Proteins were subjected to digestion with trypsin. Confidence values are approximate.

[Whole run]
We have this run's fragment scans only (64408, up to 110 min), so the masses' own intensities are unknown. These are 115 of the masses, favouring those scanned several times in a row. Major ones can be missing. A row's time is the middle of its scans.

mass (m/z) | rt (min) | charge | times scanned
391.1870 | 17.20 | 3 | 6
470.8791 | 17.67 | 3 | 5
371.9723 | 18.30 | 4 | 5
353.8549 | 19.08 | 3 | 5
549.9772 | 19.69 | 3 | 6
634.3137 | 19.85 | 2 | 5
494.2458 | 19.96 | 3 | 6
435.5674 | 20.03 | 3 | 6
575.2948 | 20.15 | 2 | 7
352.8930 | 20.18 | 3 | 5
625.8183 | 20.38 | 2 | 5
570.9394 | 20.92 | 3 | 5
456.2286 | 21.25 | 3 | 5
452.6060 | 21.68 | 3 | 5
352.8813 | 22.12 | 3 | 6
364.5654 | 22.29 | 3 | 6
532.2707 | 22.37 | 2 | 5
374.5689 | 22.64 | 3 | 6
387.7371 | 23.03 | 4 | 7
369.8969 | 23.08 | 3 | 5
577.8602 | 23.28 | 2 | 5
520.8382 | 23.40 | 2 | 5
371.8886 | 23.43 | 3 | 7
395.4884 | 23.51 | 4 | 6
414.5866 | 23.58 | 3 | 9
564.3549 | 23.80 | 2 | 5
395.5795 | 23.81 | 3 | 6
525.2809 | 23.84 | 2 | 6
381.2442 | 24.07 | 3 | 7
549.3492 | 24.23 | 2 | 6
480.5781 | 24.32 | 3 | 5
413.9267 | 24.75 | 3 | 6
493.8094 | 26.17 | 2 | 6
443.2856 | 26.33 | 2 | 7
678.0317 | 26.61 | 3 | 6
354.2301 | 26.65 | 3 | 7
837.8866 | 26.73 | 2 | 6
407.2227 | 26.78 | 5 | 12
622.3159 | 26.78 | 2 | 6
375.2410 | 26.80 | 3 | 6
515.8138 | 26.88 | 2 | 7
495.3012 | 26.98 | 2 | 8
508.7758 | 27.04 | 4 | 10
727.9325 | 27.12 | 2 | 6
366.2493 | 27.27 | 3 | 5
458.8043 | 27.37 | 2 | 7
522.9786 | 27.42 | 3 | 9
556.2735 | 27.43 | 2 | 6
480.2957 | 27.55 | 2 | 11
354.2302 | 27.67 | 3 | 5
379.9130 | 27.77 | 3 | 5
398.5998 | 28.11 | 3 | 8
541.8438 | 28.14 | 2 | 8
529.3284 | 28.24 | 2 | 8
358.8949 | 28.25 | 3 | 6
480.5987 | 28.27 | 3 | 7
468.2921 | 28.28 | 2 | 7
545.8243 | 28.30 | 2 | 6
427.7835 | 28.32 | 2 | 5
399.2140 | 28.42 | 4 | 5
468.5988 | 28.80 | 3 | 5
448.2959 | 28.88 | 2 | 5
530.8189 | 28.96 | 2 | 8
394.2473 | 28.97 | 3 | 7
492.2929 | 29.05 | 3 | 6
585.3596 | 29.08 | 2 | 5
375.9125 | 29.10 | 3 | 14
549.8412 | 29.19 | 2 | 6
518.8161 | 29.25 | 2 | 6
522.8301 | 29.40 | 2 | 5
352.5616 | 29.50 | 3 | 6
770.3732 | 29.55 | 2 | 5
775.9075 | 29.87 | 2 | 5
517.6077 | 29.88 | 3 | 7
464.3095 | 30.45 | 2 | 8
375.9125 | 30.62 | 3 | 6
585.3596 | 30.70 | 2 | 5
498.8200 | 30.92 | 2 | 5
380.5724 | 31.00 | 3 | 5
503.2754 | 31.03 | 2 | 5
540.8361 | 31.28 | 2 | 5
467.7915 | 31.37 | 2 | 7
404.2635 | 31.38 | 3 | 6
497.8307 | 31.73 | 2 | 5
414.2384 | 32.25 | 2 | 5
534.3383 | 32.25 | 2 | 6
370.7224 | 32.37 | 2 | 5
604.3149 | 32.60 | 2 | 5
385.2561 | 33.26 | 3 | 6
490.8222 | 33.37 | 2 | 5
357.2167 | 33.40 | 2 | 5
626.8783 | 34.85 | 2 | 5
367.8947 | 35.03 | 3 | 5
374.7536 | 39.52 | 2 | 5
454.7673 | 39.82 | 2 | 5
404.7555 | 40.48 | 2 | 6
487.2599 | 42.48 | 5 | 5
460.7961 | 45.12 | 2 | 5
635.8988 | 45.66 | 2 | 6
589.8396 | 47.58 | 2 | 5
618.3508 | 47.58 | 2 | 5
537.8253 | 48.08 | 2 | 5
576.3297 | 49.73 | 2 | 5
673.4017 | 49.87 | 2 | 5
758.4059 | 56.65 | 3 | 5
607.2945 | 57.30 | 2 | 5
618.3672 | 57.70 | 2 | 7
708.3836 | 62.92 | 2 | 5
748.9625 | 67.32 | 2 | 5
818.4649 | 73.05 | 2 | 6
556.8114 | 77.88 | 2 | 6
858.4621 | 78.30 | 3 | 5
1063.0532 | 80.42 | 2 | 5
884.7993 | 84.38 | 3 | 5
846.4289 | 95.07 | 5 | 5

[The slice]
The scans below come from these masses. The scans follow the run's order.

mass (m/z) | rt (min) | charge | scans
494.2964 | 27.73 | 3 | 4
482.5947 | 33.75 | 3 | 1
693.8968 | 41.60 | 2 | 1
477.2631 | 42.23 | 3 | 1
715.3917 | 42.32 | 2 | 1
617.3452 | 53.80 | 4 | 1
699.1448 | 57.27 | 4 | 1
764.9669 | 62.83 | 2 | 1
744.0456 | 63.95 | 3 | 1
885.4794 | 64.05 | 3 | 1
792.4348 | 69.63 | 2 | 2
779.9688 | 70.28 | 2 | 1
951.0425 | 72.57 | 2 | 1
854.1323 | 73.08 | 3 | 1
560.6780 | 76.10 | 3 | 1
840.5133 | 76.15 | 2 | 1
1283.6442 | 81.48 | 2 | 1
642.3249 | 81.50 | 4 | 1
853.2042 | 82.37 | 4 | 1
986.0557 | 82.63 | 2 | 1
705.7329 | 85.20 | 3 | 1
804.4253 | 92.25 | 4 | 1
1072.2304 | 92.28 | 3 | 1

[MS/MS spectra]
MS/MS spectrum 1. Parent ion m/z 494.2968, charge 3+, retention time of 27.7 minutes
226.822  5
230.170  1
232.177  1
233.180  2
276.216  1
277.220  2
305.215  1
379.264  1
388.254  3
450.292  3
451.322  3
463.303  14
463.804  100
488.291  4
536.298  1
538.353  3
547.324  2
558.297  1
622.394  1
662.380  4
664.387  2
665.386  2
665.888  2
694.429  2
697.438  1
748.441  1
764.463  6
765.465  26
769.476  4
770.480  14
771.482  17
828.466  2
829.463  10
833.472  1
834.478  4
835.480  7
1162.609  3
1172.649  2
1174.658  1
Matches: unidentified

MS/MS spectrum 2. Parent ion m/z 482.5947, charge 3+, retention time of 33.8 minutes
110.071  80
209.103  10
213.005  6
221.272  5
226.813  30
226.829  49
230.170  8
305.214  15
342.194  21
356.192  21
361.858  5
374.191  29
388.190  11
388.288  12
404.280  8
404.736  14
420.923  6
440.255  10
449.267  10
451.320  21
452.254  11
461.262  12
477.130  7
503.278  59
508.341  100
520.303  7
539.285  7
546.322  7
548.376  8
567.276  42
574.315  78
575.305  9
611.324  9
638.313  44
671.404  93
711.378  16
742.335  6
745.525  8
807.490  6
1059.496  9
Matches:
1) [TMTpro]-M[Oxidation]DAHYGK[TMTpro] (0.99)
Fragment ions: {"imm. H": 110.07, "internal AH": 209.10, "whole tag": 305.21, "b4²⁺": 388.19, "y4²⁺": 404.74, "y5²⁺": 440.26, "y1": 451.32, "b1": 452.25, "precursor-CH4SO³⁺": 461.26, "b2-CH4SO": 503.28, "y2": 508.34, "a2": 539.29, "b2": 567.28, "b3-CH4SO": 574.32, "b3": 638.31, "y3": 671.40, "b4-CH4SO": 711.38}

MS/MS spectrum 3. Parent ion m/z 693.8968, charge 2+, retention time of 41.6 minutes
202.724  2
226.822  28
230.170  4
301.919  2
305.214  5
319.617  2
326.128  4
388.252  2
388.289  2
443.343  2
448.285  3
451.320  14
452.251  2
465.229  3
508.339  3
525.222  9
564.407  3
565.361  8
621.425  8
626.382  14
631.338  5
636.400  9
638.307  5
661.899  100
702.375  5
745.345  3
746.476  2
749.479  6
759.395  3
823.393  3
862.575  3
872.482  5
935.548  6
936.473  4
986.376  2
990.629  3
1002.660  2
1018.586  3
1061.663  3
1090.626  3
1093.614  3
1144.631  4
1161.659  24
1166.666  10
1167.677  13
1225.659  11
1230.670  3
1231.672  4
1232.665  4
Matches:
1) MGHAGAIIAGGK[TMTpro] (0.99)
Fragment ions: {"whole tag": 305.21, "b3": 326.13, "y1": 451.32, "y2": 508.34, "b6": 525.22, "y3": 565.36, "y4": 636.40, "b7": 638.31, "y5": 749.48, "y6": 862.58, "b11": 936.47, "y8": 990.63, "y9": 1061.66}

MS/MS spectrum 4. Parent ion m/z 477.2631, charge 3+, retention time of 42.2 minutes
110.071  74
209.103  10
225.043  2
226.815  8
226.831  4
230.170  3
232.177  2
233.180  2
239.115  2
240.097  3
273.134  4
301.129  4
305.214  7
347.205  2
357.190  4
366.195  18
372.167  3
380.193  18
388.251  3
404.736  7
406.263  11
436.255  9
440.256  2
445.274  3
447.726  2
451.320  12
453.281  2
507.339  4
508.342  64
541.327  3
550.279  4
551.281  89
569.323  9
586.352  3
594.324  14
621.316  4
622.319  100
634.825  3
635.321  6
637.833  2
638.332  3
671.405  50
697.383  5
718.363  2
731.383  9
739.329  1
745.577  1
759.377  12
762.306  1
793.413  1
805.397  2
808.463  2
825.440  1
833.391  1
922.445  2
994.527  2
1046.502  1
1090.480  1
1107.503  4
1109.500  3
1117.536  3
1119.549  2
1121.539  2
Compared with scan 2, the neutral mass is about 15.99 Da lighter. Shared peaks include that scan's y1, y2, y3, y4²⁺ and y5²⁺. Shifted by that mass, divided by the ion's charge: that scan's b1 to 436.26, b2 to 551.28, b3 to 622.32, b4²⁺ to 380.19.
Matches:
1) [TMTpro]-MDAHYGK[TMTpro] (0.99)
Fragment ions: {"imm. H": 110.07, "internal AH": 209.10, "internal HY-CO": 273.13, "internal HY": 301.13, "whole tag": 305.21, "internal AHY": 372.17, "b4²⁺": 380.19, "y4²⁺": 404.74, "b1": 436.26, "y5²⁺": 440.26, "y1": 451.32, "y2": 508.34, "b2": 551.28, "a3": 594.32, "b3": 622.32, "y3": 671.41, "a4": 731.38, "b4": 759.38, "y4": 808.46, "b5": 922.45, "y6": 994.53}

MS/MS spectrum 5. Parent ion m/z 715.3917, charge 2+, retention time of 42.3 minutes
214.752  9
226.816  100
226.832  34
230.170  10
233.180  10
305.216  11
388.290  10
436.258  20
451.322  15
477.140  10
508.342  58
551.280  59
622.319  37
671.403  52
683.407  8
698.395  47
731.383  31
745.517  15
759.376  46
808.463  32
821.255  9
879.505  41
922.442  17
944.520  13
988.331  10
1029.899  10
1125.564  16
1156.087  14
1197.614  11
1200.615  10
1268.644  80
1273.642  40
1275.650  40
Same neutral mass as scan 4, at another charge and at about the same time. Shared peaks include that scan's b2, b3, b4, b5, y1, y2, y3 and y4.
Matches:
1) [TMTpro]-MDAHYGK[TMTpro] (0.99)
Fragment ions: {"whole tag": 305.22, "b1": 436.26, "y1": 451.32, "y2": 508.34, "b2": 551.28, "b3": 622.32, "y3": 671.40, "a4": 731.38, "b4": 759.38, "y4": 808.46, "y5": 879.51, "b5": 922.44}

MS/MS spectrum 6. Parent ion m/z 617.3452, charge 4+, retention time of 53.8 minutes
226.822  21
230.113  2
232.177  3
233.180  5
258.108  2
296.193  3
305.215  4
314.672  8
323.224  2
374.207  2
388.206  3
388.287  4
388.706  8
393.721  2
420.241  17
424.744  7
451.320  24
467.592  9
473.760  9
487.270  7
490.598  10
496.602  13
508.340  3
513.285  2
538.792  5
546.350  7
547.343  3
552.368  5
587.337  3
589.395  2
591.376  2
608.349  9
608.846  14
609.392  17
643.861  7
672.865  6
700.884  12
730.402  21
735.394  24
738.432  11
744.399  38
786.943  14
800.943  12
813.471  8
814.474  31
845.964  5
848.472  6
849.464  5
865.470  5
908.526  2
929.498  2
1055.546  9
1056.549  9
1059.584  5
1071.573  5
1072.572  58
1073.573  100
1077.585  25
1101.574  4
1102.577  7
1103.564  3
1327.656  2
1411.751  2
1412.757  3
Matches:
1) [TMTpro]-DYTHVRPLNSIQEGTK[TMTpro] (0.99)
Fragment ions: {"y3-H2O²⁺": 296.19, "whole tag": 305.22, "b1": 420.24, "y5-H2O²⁺": 424.74, "y1": 451.32, "b9³⁺": 467.59, "b10³⁺": 496.60, "b6²⁺": 538.79, "y2": 552.37, "y3-H2O": 591.38, "y3": 609.39, "b8²⁺": 643.86, "b9²⁺": 700.88, "b10-H2O²⁺": 735.39, "y4": 738.43, "b10²⁺": 744.40, "b11²⁺": 800.94, "y12-H2O²⁺": 814.47, "y5-H2O": 848.47, "y5-NH3": 849.46, "b13²⁺": 929.50}

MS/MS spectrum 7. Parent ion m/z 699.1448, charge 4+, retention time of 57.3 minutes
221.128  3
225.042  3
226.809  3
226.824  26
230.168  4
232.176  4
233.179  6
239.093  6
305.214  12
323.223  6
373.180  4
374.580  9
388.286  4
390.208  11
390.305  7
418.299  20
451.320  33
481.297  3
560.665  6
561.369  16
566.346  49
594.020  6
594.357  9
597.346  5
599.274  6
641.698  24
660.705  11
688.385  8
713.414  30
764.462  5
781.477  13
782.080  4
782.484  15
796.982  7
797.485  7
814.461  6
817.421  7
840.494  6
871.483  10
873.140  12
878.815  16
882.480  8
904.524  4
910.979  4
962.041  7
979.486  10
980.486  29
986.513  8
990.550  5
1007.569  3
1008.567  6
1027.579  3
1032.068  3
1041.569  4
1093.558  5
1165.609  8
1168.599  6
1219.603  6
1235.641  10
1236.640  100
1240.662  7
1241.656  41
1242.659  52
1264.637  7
Matches:
1) [TMTpro]-RLK[TMTpro]DLETQSQDGTFDK[TMTpro] (0.99)
Fragment ions: {"whole tag": 305.21, "b4³⁺": 374.58, "y1": 451.32, "b9³⁺": 560.67, "b4²⁺": 561.37, "y2": 566.35, "b11³⁺": 641.70, "b12³⁺": 660.71, "y3": 713.41, "b8²⁺": 796.98, "b8²⁺ M+1": 797.49, "y4": 814.46, "b9²⁺": 840.49, "y5": 871.48, "b10²⁺": 904.52, "b11²⁺": 962.04, "y6": 986.51, "b12²⁺": 990.55, "b13-H2O²⁺": 1032.07}
Looks chimeric with: [TMTpro]-IYSLPENTR/2 at m/z 698.89, with y3 390.21, b4 781.48, y8 979.49, b6 1007.57

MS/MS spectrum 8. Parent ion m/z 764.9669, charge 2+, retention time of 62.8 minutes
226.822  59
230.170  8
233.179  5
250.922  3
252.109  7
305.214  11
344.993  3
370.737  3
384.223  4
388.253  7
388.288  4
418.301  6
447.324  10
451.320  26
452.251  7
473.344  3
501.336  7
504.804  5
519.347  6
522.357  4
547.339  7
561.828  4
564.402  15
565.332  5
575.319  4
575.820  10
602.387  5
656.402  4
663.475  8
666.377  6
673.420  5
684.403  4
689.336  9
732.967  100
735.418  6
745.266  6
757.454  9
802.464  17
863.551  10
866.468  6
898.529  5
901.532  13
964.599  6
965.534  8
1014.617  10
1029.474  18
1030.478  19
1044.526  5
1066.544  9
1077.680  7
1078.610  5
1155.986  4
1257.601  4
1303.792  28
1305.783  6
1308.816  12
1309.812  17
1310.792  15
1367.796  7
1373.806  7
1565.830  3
Matches:
1) [TMTpro]-M[Oxidation]ITAEVIK[TMTpro] (0.99)
Fragment ions: {"whole tag": 305.21, "y4-NH3²⁺": 388.25, "y1": 451.32, "b1": 452.25, "b2-CH4SO": 501.34, "y2": 564.40, "b2": 565.33, "b3-CH4SO": 602.39, "y3": 663.48, "b3": 666.38, "b4-CH4SO": 673.42, "precursor-CH4SO²⁺": 732.97, "b5-CH4SO": 802.46, "y5": 863.55, "b5": 866.47, "b6-CH4SO": 901.53, "y6": 964.60, "b6": 965.53, "b7-CH4SO": 1014.62, "y7": 1077.68, "b7": 1078.61}

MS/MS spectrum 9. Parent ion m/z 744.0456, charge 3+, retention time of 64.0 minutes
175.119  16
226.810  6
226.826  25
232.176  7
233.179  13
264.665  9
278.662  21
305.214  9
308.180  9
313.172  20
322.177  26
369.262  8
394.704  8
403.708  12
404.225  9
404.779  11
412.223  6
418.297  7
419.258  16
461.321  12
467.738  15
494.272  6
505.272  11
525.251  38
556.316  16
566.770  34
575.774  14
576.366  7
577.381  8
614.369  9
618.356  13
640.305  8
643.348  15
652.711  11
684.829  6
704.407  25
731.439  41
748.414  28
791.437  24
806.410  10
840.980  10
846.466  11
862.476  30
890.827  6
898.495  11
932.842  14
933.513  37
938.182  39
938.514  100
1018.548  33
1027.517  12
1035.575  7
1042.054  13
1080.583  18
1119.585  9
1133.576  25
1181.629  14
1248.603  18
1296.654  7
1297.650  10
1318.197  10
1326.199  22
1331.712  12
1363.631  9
Matches:
1) [TMTpro]-NHSYQDTFAASPLGVYR (0.99)
Fragment ions: {"y1": 175.12, "b2²⁺": 278.66, "whole tag": 305.21, "b3-H2O²⁺": 313.17, "b3²⁺": 322.18, "b4-H2O²⁺": 394.70, "b4²⁺": 403.71, "b1": 419.26, "b5²⁺": 467.74, "y4": 494.27, "b6²⁺": 525.25, "b2": 556.32, "b7-H2O²⁺": 566.77, "b7²⁺": 575.77, "b8-H2O²⁺": 640.31, "b3": 643.35, "b9²⁺": 684.83, "y6": 704.41, "y7": 791.44, "b4": 806.41, "y8": 862.48, "y9": 933.51, "y10": 1080.58, "y11": 1181.63, "y12": 1296.65, "y12 M+1": 1297.65}

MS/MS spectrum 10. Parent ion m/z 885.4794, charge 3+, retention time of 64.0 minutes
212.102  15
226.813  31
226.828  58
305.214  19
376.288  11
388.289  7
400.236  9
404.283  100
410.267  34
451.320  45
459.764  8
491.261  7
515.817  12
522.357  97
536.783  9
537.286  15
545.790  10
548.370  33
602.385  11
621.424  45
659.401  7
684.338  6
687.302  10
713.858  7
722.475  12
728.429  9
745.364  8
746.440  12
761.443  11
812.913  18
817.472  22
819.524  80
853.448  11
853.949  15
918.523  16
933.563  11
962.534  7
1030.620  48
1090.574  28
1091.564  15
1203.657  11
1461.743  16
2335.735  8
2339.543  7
Matches:
1) [TMTpro]-VPTGSATGDLSGNYPNPTVAK[TMTpro] (0.99)
Fragment ions: {"internal PN": 212.10, "whole tag": 305.21, "a1": 376.29, "b1": 404.28, "y5²⁺": 410.27, "y1": 451.32, "y7²⁺": 515.82, "y2": 522.36, "b3": 602.39, "y3": 621.42, "b4": 659.40, "y4": 722.48, "b5-H2O": 728.43, "b5": 746.44, "b6": 817.47, "y5": 819.52, "b7": 918.52, "y6": 933.56, "y7": 1030.62, "b9": 1090.57, "b10": 1203.66, "b13": 1461.74}

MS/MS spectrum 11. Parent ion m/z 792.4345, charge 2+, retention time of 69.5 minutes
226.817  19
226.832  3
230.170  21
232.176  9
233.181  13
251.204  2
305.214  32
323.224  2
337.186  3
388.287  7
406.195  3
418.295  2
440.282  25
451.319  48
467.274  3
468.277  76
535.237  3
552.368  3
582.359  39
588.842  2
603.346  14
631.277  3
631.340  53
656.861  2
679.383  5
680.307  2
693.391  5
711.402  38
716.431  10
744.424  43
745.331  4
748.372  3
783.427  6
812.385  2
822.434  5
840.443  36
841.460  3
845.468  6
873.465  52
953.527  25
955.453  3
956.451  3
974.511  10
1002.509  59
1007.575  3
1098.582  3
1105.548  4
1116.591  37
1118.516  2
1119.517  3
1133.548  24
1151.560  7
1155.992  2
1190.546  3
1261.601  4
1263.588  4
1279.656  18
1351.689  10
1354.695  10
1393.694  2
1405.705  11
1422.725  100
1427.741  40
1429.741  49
Matches:
1) [TMTpro]-YYLEEMK[TMTpro] (0.99)
Fragment ions: {"whole tag": 305.21, "internal YLE": 406.20, "a1": 440.28, "y1": 451.32, "b1": 468.28, "internal YLEE": 535.24, "y2": 582.36, "a2": 603.35, "b2": 631.34, "y3-H2O": 693.39, "y3": 711.40, "a3": 716.43, "b3": 744.42, "precursor-H2O²⁺": 783.43, "y4-H2O": 822.43, "y4": 840.44, "a4": 845.47, "b4": 873.47, "y5": 953.53, "a5": 974.51, "b5": 1002.51, "y6-H2O": 1098.58, "a6": 1105.55, "y6": 1116.59, "b6": 1133.55}

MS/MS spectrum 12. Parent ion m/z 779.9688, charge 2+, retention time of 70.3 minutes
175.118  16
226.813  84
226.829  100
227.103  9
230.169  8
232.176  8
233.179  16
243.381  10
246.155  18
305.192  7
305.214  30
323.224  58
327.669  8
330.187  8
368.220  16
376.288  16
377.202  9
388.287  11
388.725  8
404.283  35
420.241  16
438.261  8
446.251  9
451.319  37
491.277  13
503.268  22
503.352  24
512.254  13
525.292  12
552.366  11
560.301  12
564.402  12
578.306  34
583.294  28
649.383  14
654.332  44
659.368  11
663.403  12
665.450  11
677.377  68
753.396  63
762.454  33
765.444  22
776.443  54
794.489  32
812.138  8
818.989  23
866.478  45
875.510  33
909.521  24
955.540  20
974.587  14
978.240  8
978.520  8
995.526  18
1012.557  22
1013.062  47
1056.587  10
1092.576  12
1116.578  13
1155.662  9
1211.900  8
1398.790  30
Matches:
1) [TMTpro]-VVFN[Deamidated]EITK[TMTpro] (0.99)
Fragment ions: {"whole tag": 305.21, "a1": 376.29, "b1": 404.28, "y1": 451.32, "b2": 503.35, "y2": 552.37, "y3": 665.45, "b4": 765.44, "y4": 794.49, "y5": 909.52, "y6": 1056.59, "y7": 1155.66}

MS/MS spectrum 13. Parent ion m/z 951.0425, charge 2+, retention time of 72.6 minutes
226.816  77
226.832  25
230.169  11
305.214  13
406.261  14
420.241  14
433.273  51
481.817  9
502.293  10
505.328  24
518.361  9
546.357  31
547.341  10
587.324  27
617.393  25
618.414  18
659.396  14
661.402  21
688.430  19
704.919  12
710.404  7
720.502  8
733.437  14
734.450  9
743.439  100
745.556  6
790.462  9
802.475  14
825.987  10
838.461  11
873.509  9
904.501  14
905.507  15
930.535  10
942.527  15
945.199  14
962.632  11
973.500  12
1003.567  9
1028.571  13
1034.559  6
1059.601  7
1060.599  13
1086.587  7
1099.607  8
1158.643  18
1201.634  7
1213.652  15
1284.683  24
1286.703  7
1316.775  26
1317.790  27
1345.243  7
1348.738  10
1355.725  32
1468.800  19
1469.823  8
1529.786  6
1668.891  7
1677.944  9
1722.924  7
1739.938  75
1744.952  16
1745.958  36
Matches:
1) [TMTpro]-QIAANAGLDGAIVLDR (0.99)
Fragment ions: {"whole tag": 305.21, "b1": 433.27, "y4": 502.29, "a2": 518.36, "b2": 546.36, "b3": 617.39, "b4": 688.43, "y7": 743.44, "b5": 802.48, "b6": 873.51, "b7": 930.54, "precursor-NH3²⁺": 942.53, "y10": 1028.57, "y11": 1099.61, "b9": 1158.64, "y12": 1213.65, "y13": 1284.68, "b11": 1286.70, "y14": 1355.73, "y15": 1468.80}

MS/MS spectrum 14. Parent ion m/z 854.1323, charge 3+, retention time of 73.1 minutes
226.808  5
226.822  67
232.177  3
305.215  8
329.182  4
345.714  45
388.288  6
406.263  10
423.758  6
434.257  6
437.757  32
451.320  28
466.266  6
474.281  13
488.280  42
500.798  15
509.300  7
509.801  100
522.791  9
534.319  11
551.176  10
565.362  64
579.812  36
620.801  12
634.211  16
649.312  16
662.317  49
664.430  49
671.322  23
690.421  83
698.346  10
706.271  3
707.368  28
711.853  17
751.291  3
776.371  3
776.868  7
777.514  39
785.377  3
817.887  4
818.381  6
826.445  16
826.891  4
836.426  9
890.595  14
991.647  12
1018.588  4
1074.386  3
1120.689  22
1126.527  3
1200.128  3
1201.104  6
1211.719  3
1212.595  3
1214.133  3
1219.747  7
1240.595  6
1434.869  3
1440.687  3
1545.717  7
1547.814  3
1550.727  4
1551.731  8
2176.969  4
Matches:
1) [TMTpro]-TQRPSTC[Trioxidation]NTVETLLVNK[TMTpro] (0.90)
Fragment ions: {"whole tag": 305.22, "b3²⁺": 345.71, "b1": 406.26, "b5²⁺": 437.76, "y1": 451.32, "b6²⁺": 488.28, "b2": 534.32, "internal PSTC[Trioxidation]N": 551.18, "y2": 565.36, "b8²⁺": 620.80, "b9-H2O²⁺": 662.32, "y3": 664.43, "b9²⁺": 671.32, "b3": 690.42, "b10-H2O²⁺": 711.85, "b11-H2O²⁺": 776.37, "b11-NH3²⁺": 776.87, "y4": 777.51, "b11²⁺": 785.38, "b12-H2O²⁺": 826.89, "y5": 890.60, "y6": 991.65, "y7": 1120.69, "a8": 1212.60, "y8": 1219.75, "b8": 1240.60, "b11-H2O": 1551.73}

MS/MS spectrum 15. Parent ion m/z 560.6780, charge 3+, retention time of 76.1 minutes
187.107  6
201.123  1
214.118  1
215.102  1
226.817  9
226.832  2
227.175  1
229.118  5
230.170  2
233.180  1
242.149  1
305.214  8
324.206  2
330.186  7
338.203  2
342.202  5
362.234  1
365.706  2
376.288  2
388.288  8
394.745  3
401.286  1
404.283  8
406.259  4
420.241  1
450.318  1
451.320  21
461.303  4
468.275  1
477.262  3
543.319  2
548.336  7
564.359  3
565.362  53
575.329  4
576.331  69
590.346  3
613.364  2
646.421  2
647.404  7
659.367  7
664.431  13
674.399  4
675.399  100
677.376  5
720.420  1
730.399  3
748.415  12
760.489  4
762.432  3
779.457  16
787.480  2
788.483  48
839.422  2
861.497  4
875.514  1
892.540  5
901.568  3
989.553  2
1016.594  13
Matches:
1) [TMTpro]-VGDVILDVNK[TMTpro] (0.99)
Fragment ions: {"internal DV-CO": 187.11, "internal LD-CO": 201.12, "internal VN": 214.12, "internal DV": 215.10, "internal IL": 227.18, "internal LD": 229.12, "whole tag": 305.21, "y3-NH3²⁺": 324.21, "internal ILD": 342.20, "a1": 376.29, "b1": 404.28, "y1": 451.32, "b2": 461.30, "a3": 548.34, "y2": 565.36, "b3": 576.33, "y3-H2O": 646.42, "y3-NH3": 647.40, "y3": 664.43, "b4": 675.40, "a5": 760.49, "y4-NH3": 762.43, "y4": 779.46, "b5": 788.48, "y5-NH3": 875.51, "y5": 892.54, "b6": 901.57, "b7": 1016.59}

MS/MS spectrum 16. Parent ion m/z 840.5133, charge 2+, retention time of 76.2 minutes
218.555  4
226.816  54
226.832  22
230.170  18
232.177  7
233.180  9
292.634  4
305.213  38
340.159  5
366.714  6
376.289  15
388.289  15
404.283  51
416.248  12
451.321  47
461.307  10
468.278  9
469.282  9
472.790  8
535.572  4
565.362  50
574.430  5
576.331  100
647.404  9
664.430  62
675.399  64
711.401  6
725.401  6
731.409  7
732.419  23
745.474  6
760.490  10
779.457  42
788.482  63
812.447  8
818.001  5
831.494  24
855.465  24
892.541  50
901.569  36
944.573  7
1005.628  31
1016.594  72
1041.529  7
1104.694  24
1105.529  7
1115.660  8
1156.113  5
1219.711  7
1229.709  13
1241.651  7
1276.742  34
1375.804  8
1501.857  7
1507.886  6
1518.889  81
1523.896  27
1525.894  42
Same neutral mass as scan 15, at another charge and at about the same time. Shared peaks include scan 15's b5, b6, b7, y1, y2, y3, y4 and y5.
Matches:
1) [TMTpro]-VGDVILDVNK[TMTpro] (0.99)
Fragment ions: {"whole tag": 305.21, "a1": 376.29, "b1": 404.28, "y1": 451.32, "b2": 461.31, "y2": 565.36, "b3": 576.33, "y3-NH3": 647.40, "y3": 664.43, "b4": 675.40, "a5": 760.49, "y4": 779.46, "b5": 788.48, "y5": 892.54, "b6": 901.57, "y6": 1005.63, "b7": 1016.59, "y7": 1104.69, "b8": 1115.66, "y8": 1219.71, "b9": 1229.71, "y9": 1276.74}
Looks chimeric with: [TMTpro]-GEAIGVIAAQSIGEPGTQLTM[Oxidation]R/3 at m/z 840.45, with b5 732.42, b6 831.49, b7 944.57, y10 1105.53

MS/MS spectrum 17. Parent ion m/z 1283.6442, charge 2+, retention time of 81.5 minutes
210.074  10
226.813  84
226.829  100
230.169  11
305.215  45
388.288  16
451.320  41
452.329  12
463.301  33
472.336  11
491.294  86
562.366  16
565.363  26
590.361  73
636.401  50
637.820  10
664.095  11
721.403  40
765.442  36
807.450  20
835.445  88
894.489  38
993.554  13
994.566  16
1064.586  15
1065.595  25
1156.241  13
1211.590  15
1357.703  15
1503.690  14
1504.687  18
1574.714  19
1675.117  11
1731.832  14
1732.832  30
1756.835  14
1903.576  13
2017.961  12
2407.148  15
Matches:
1) [TMTpro]-WVMNPYDEYAVEEANK[TMTpro] (0.99)
Fragment ions: {"whole tag": 305.22, "y1": 451.32, "a1": 463.30, "b1": 491.29, "a2": 562.37, "y2": 565.36, "b2": 590.36, "y3": 636.40, "b3": 721.40, "y4": 765.44, "a4": 807.45, "b4": 835.45, "y5": 894.49, "y6": 993.55, "y6 M+1": 994.57, "y7": 1064.59, "y12": 1731.83, "y12 M+1": 1732.83}

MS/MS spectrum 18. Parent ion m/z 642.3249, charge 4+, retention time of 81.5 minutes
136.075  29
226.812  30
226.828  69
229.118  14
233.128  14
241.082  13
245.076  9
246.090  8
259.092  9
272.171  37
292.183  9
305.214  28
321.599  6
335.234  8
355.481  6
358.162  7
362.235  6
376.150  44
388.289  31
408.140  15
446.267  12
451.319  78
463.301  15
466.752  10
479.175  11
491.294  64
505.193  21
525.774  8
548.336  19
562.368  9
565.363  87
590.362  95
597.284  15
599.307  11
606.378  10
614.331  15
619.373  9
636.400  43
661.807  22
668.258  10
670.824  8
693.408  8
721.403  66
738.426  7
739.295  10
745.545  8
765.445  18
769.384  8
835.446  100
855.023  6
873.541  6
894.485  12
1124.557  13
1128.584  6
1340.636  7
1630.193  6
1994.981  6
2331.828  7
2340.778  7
The same neutral mass as scan 17, in a different charge state and at about the same time. The peaks in common include that scan's b2, b3, b4, y1, y2, y3, y4 and y5.
Matches:
1) [TMTpro]-WVMNPYDEYAVEEANK[TMTpro] (0.99)
Fragment ions: {"imm. Y": 136.08, "internal VE": 229.12, "internal EE-H2O": 241.08, "internal DE": 245.08, "internal MN": 246.09, "internal EE": 259.09, "whole tag": 305.21, "internal VEE": 358.16, "internal PYD": 376.15, "internal YDE": 408.14, "y1": 451.32, "a1": 463.30, "internal DEYA": 479.18, "b1": 491.29, "internal PYDE": 505.19, "y2-NH3": 548.34, "a2": 562.37, "y2": 565.36, "b2": 590.36, "y8²⁺": 614.33, "y3-NH3": 619.37, "y3": 636.40, "internal PYDEY": 668.26, "a3": 693.41, "b3": 721.40, "internal PYDEYA": 739.30, "y4": 765.45, "b4": 835.45, "y5": 894.49}

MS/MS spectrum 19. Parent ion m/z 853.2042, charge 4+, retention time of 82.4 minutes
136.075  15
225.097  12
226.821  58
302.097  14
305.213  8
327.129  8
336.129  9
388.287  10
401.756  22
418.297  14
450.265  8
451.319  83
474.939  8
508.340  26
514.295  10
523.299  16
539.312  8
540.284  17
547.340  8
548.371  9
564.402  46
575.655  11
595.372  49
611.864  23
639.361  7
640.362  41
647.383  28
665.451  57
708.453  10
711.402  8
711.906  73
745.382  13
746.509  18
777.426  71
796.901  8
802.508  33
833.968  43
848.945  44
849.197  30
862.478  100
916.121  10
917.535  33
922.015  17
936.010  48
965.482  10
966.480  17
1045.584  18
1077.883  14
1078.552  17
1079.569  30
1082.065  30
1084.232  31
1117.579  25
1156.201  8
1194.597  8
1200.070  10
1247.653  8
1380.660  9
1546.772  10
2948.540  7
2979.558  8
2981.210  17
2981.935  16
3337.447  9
Matches:
1) [TMTpro]-IK[TMTpro]GEGEAEMLGFYEAMQN[Deamidated]HTIK[TMTpro] (0.98)
Fragment ions: {"imm. Y": 136.08, "whole tag": 305.21, "y4²⁺": 401.76, "b1": 418.30, "y5-H2O²⁺": 450.27, "y1": 451.32, "y6-H2O²⁺": 514.30, "y6²⁺": 523.30, "b5²⁺": 547.34, "y2": 564.40, "b6²⁺": 611.86, "b7²⁺": 647.38, "y3": 665.45, "b8²⁺": 711.91, "b9²⁺": 777.43, "y4": 802.51, "b10²⁺": 833.97, "precursor-NH3⁴⁺": 848.95, "precursor-NH3⁴⁺ M+1": 849.20, "b11²⁺": 862.48, "y5": 917.54, "b12²⁺": 936.01, "y6": 1045.58, "b14²⁺": 1082.07, "b15²⁺": 1117.58}

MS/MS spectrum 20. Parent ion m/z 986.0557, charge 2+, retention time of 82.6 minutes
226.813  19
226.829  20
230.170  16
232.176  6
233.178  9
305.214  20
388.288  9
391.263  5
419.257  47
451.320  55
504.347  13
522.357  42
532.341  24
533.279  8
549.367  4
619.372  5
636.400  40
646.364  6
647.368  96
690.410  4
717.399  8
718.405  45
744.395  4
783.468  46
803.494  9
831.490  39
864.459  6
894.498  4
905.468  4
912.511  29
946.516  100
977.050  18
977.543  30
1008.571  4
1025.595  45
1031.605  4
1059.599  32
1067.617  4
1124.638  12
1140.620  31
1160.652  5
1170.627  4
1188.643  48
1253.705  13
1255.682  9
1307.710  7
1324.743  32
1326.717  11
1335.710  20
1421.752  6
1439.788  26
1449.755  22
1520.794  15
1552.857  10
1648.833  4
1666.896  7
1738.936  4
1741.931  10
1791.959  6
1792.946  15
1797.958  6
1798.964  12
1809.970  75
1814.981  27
Matches:
1) [TMTpro]-NLDALDLEFNAK[TMTpro] (0.99)
Fragment ions: {"whole tag": 305.21, "a1": 391.26, "b1": 419.26, "y1": 451.32, "a2": 504.35, "y2": 522.36, "b2": 532.34, "a3": 619.37, "y3": 636.40, "b3": 647.37, "a4": 690.41, "b4": 718.41, "y4": 783.47, "a5": 803.49, "b5": 831.49, "y5-H2O": 894.50, "y5": 912.51, "b6": 946.52, "precursor-H2O²⁺": 977.05, "precursor-NH3²⁺": 977.54, "y6-NH3": 1008.57, "y6": 1025.60, "a7": 1031.61, "b7": 1059.60, "y7": 1140.62, "a8": 1160.65, "b8-H2O": 1170.63, "b8": 1188.64, "y8": 1253.71, "y9-NH3": 1307.71, "y9": 1324.74, "b9": 1335.71, "y10-H2O": 1421.75, "b10": 1449.76, "b11": 1520.79, "y11": 1552.86}
Looks chimeric with: [TMTpro]-NDIAMGPLINAAALER/2 at m/z 987.04, with y7 744.40, y10 1067.62, y11 1124.64, y12 1255.68, y13 1326.72, b15 1798.96

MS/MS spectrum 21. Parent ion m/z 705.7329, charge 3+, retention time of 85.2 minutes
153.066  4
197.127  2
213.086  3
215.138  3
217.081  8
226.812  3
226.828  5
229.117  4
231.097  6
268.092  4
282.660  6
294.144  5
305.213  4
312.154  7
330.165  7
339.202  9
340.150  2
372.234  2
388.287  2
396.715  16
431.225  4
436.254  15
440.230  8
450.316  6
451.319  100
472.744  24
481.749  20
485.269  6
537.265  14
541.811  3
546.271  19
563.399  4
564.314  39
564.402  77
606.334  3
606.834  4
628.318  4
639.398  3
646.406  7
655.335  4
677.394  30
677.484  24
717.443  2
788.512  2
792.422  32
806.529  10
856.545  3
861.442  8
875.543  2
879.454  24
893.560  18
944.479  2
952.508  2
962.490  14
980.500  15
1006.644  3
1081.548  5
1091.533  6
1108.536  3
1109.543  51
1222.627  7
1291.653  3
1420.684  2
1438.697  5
Matches:
1) [TMTpro]-MQLN[Deamidated]STEISELIK[TMTpro] (0.99)
Fragment ions: {"internal TE-H2O": 213.09, "internal SE": 217.08, "internal LN[Deamidated]": 229.12, "internal TE": 231.10, "whole tag": 305.21, "internal EIS-H2O": 312.15, "internal EIS": 330.17, "b1": 436.25, "y1": 451.32, "b2": 564.31, "y2": 564.40, "b3": 677.39, "y3": 677.48, "y4-H2O": 788.51, "b4": 792.42, "y4": 806.53, "b5-H2O": 861.44, "y5-H2O": 875.54, "b5": 879.45, "y5": 893.56, "a6": 952.51, "b6-H2O": 962.49, "b6": 980.50, "y6": 1006.64, "a7": 1081.55, "b7-H2O": 1091.53, "b7": 1109.54, "b8": 1222.63, "b9-H2O": 1291.65, "b10-H2O": 1420.68, "b10": 1438.70}

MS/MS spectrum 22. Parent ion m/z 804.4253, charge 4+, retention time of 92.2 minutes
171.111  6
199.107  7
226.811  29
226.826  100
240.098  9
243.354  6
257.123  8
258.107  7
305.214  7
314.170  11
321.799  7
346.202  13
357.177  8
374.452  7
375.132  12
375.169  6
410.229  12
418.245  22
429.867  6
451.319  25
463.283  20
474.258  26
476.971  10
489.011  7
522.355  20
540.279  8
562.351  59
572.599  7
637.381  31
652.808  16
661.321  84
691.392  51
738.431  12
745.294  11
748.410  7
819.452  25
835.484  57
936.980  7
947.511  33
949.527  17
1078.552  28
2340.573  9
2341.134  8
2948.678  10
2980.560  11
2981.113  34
Matches:
1) [TMTpro]-SAVEQQMNELLAEYLLENPTDAK[TMTpro] (0.99)
Fragment ions: {"internal AV": 171.11, "internal PT": 199.11, "internal EQ-H2O": 240.10, "internal QQ": 257.12, "internal EQ": 258.11, "whole tag": 305.21, "internal LAE": 314.17, "internal VEQ": 357.18, "internal MNE": 375.13, "y5²⁺": 418.25, "y1": 451.32, "b2": 463.28, "y2": 522.36, "b3": 562.35, "y3": 637.38, "b4": 691.39, "y4": 738.43, "b5": 819.45, "y5": 835.48, "b6": 947.51, "y6": 949.53, "b7": 1078.55}

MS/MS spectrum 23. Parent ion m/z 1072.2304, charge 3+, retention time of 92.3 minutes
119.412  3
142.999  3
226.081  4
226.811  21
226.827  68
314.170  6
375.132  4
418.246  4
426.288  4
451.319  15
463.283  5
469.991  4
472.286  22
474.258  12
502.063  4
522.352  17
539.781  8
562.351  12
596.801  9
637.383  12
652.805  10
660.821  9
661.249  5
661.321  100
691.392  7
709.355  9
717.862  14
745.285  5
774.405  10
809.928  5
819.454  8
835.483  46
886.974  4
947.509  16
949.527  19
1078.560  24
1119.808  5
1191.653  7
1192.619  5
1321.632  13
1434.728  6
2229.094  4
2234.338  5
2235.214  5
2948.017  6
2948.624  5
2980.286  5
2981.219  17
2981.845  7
Same neutral mass as scan 22, at another charge and at about the same time. Shared peaks include scan 22's b6, b7, y1, y2, y3, y5, y5²⁺ and y6.
Matches:
1) [TMTpro]-SAVEQQMNELLAEYLLENPTDAK[TMTpro] (0.99)
Fragment ions: {"internal LAE": 314.17, "internal MNE": 375.13, "y5²⁺": 418.25, "y1": 451.32, "b2": 463.28, "y2": 522.35, "y7²⁺": 539.78, "b3": 562.35, "y3": 637.38, "b4": 691.39, "b5": 819.45, "y5": 835.48, "b6": 947.51, "y6": 949.53, "b7": 1078.56, "y8": 1191.65, "b9": 1321.63, "b10": 1434.73}

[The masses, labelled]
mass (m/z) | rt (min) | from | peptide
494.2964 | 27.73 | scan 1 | unassigned
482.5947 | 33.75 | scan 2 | [TMTpro]-M[Oxidation]DAHYGK[TMTpro]
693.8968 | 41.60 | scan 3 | MGHAGAIIAGGK[TMTpro]
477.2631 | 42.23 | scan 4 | [TMTpro]-MDAHYGK[TMTpro]
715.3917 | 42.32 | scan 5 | [TMTpro]-MDAHYGK[TMTpro]
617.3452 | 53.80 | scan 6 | [TMTpro]-DYTHVRPLNSIQEGTK[TMTpro]
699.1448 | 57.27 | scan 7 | [TMTpro]-RLK[TMTpro]DLETQSQDGTFDK[TMTpro]
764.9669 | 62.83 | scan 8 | [TMTpro]-M[Oxidation]ITAEVIK[TMTpro]
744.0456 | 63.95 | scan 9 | [TMTpro]-NHSYQDTFAASPLGVYR
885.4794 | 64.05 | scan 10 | [TMTpro]-VPTGSATGDLSGNYPNPTVAK[TMTpro]
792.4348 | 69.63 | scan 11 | [TMTpro]-YYLEEMK[TMTpro]
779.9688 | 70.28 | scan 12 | [TMTpro]-VVFN[Deamidated]EITK[TMTpro]
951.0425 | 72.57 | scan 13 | [TMTpro]-QIAANAGLDGAIVLDR
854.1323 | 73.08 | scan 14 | [TMTpro]-TQRPSTC[Trioxidation]NTVETLLVNK[TMTpro]
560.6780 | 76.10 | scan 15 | [TMTpro]-VGDVILDVNK[TMTpro]
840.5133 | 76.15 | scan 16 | [TMTpro]-VGDVILDVNK[TMTpro]
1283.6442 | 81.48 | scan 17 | [TMTpro]-WVMNPYDEYAVEEANK[TMTpro]
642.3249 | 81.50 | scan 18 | [TMTpro]-WVMNPYDEYAVEEANK[TMTpro]
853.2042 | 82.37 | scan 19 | [TMTpro]-IK[TMTpro]GEGEAEMLGFYEAMQN[Deamidated]HTIK[TMTpro]
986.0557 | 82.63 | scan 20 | [TMTpro]-NLDALDLEFNAK[TMTpro]
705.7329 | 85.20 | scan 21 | [TMTpro]-MQLN[Deamidated]STEISELIK[TMTpro]
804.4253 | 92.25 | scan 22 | [TMTpro]-SAVEQQMNELLAEYLLENPTDAK[TMTpro]
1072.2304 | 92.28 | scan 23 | [TMTpro]-SAVEQQMNELLAEYLLENPTDAK[TMTpro]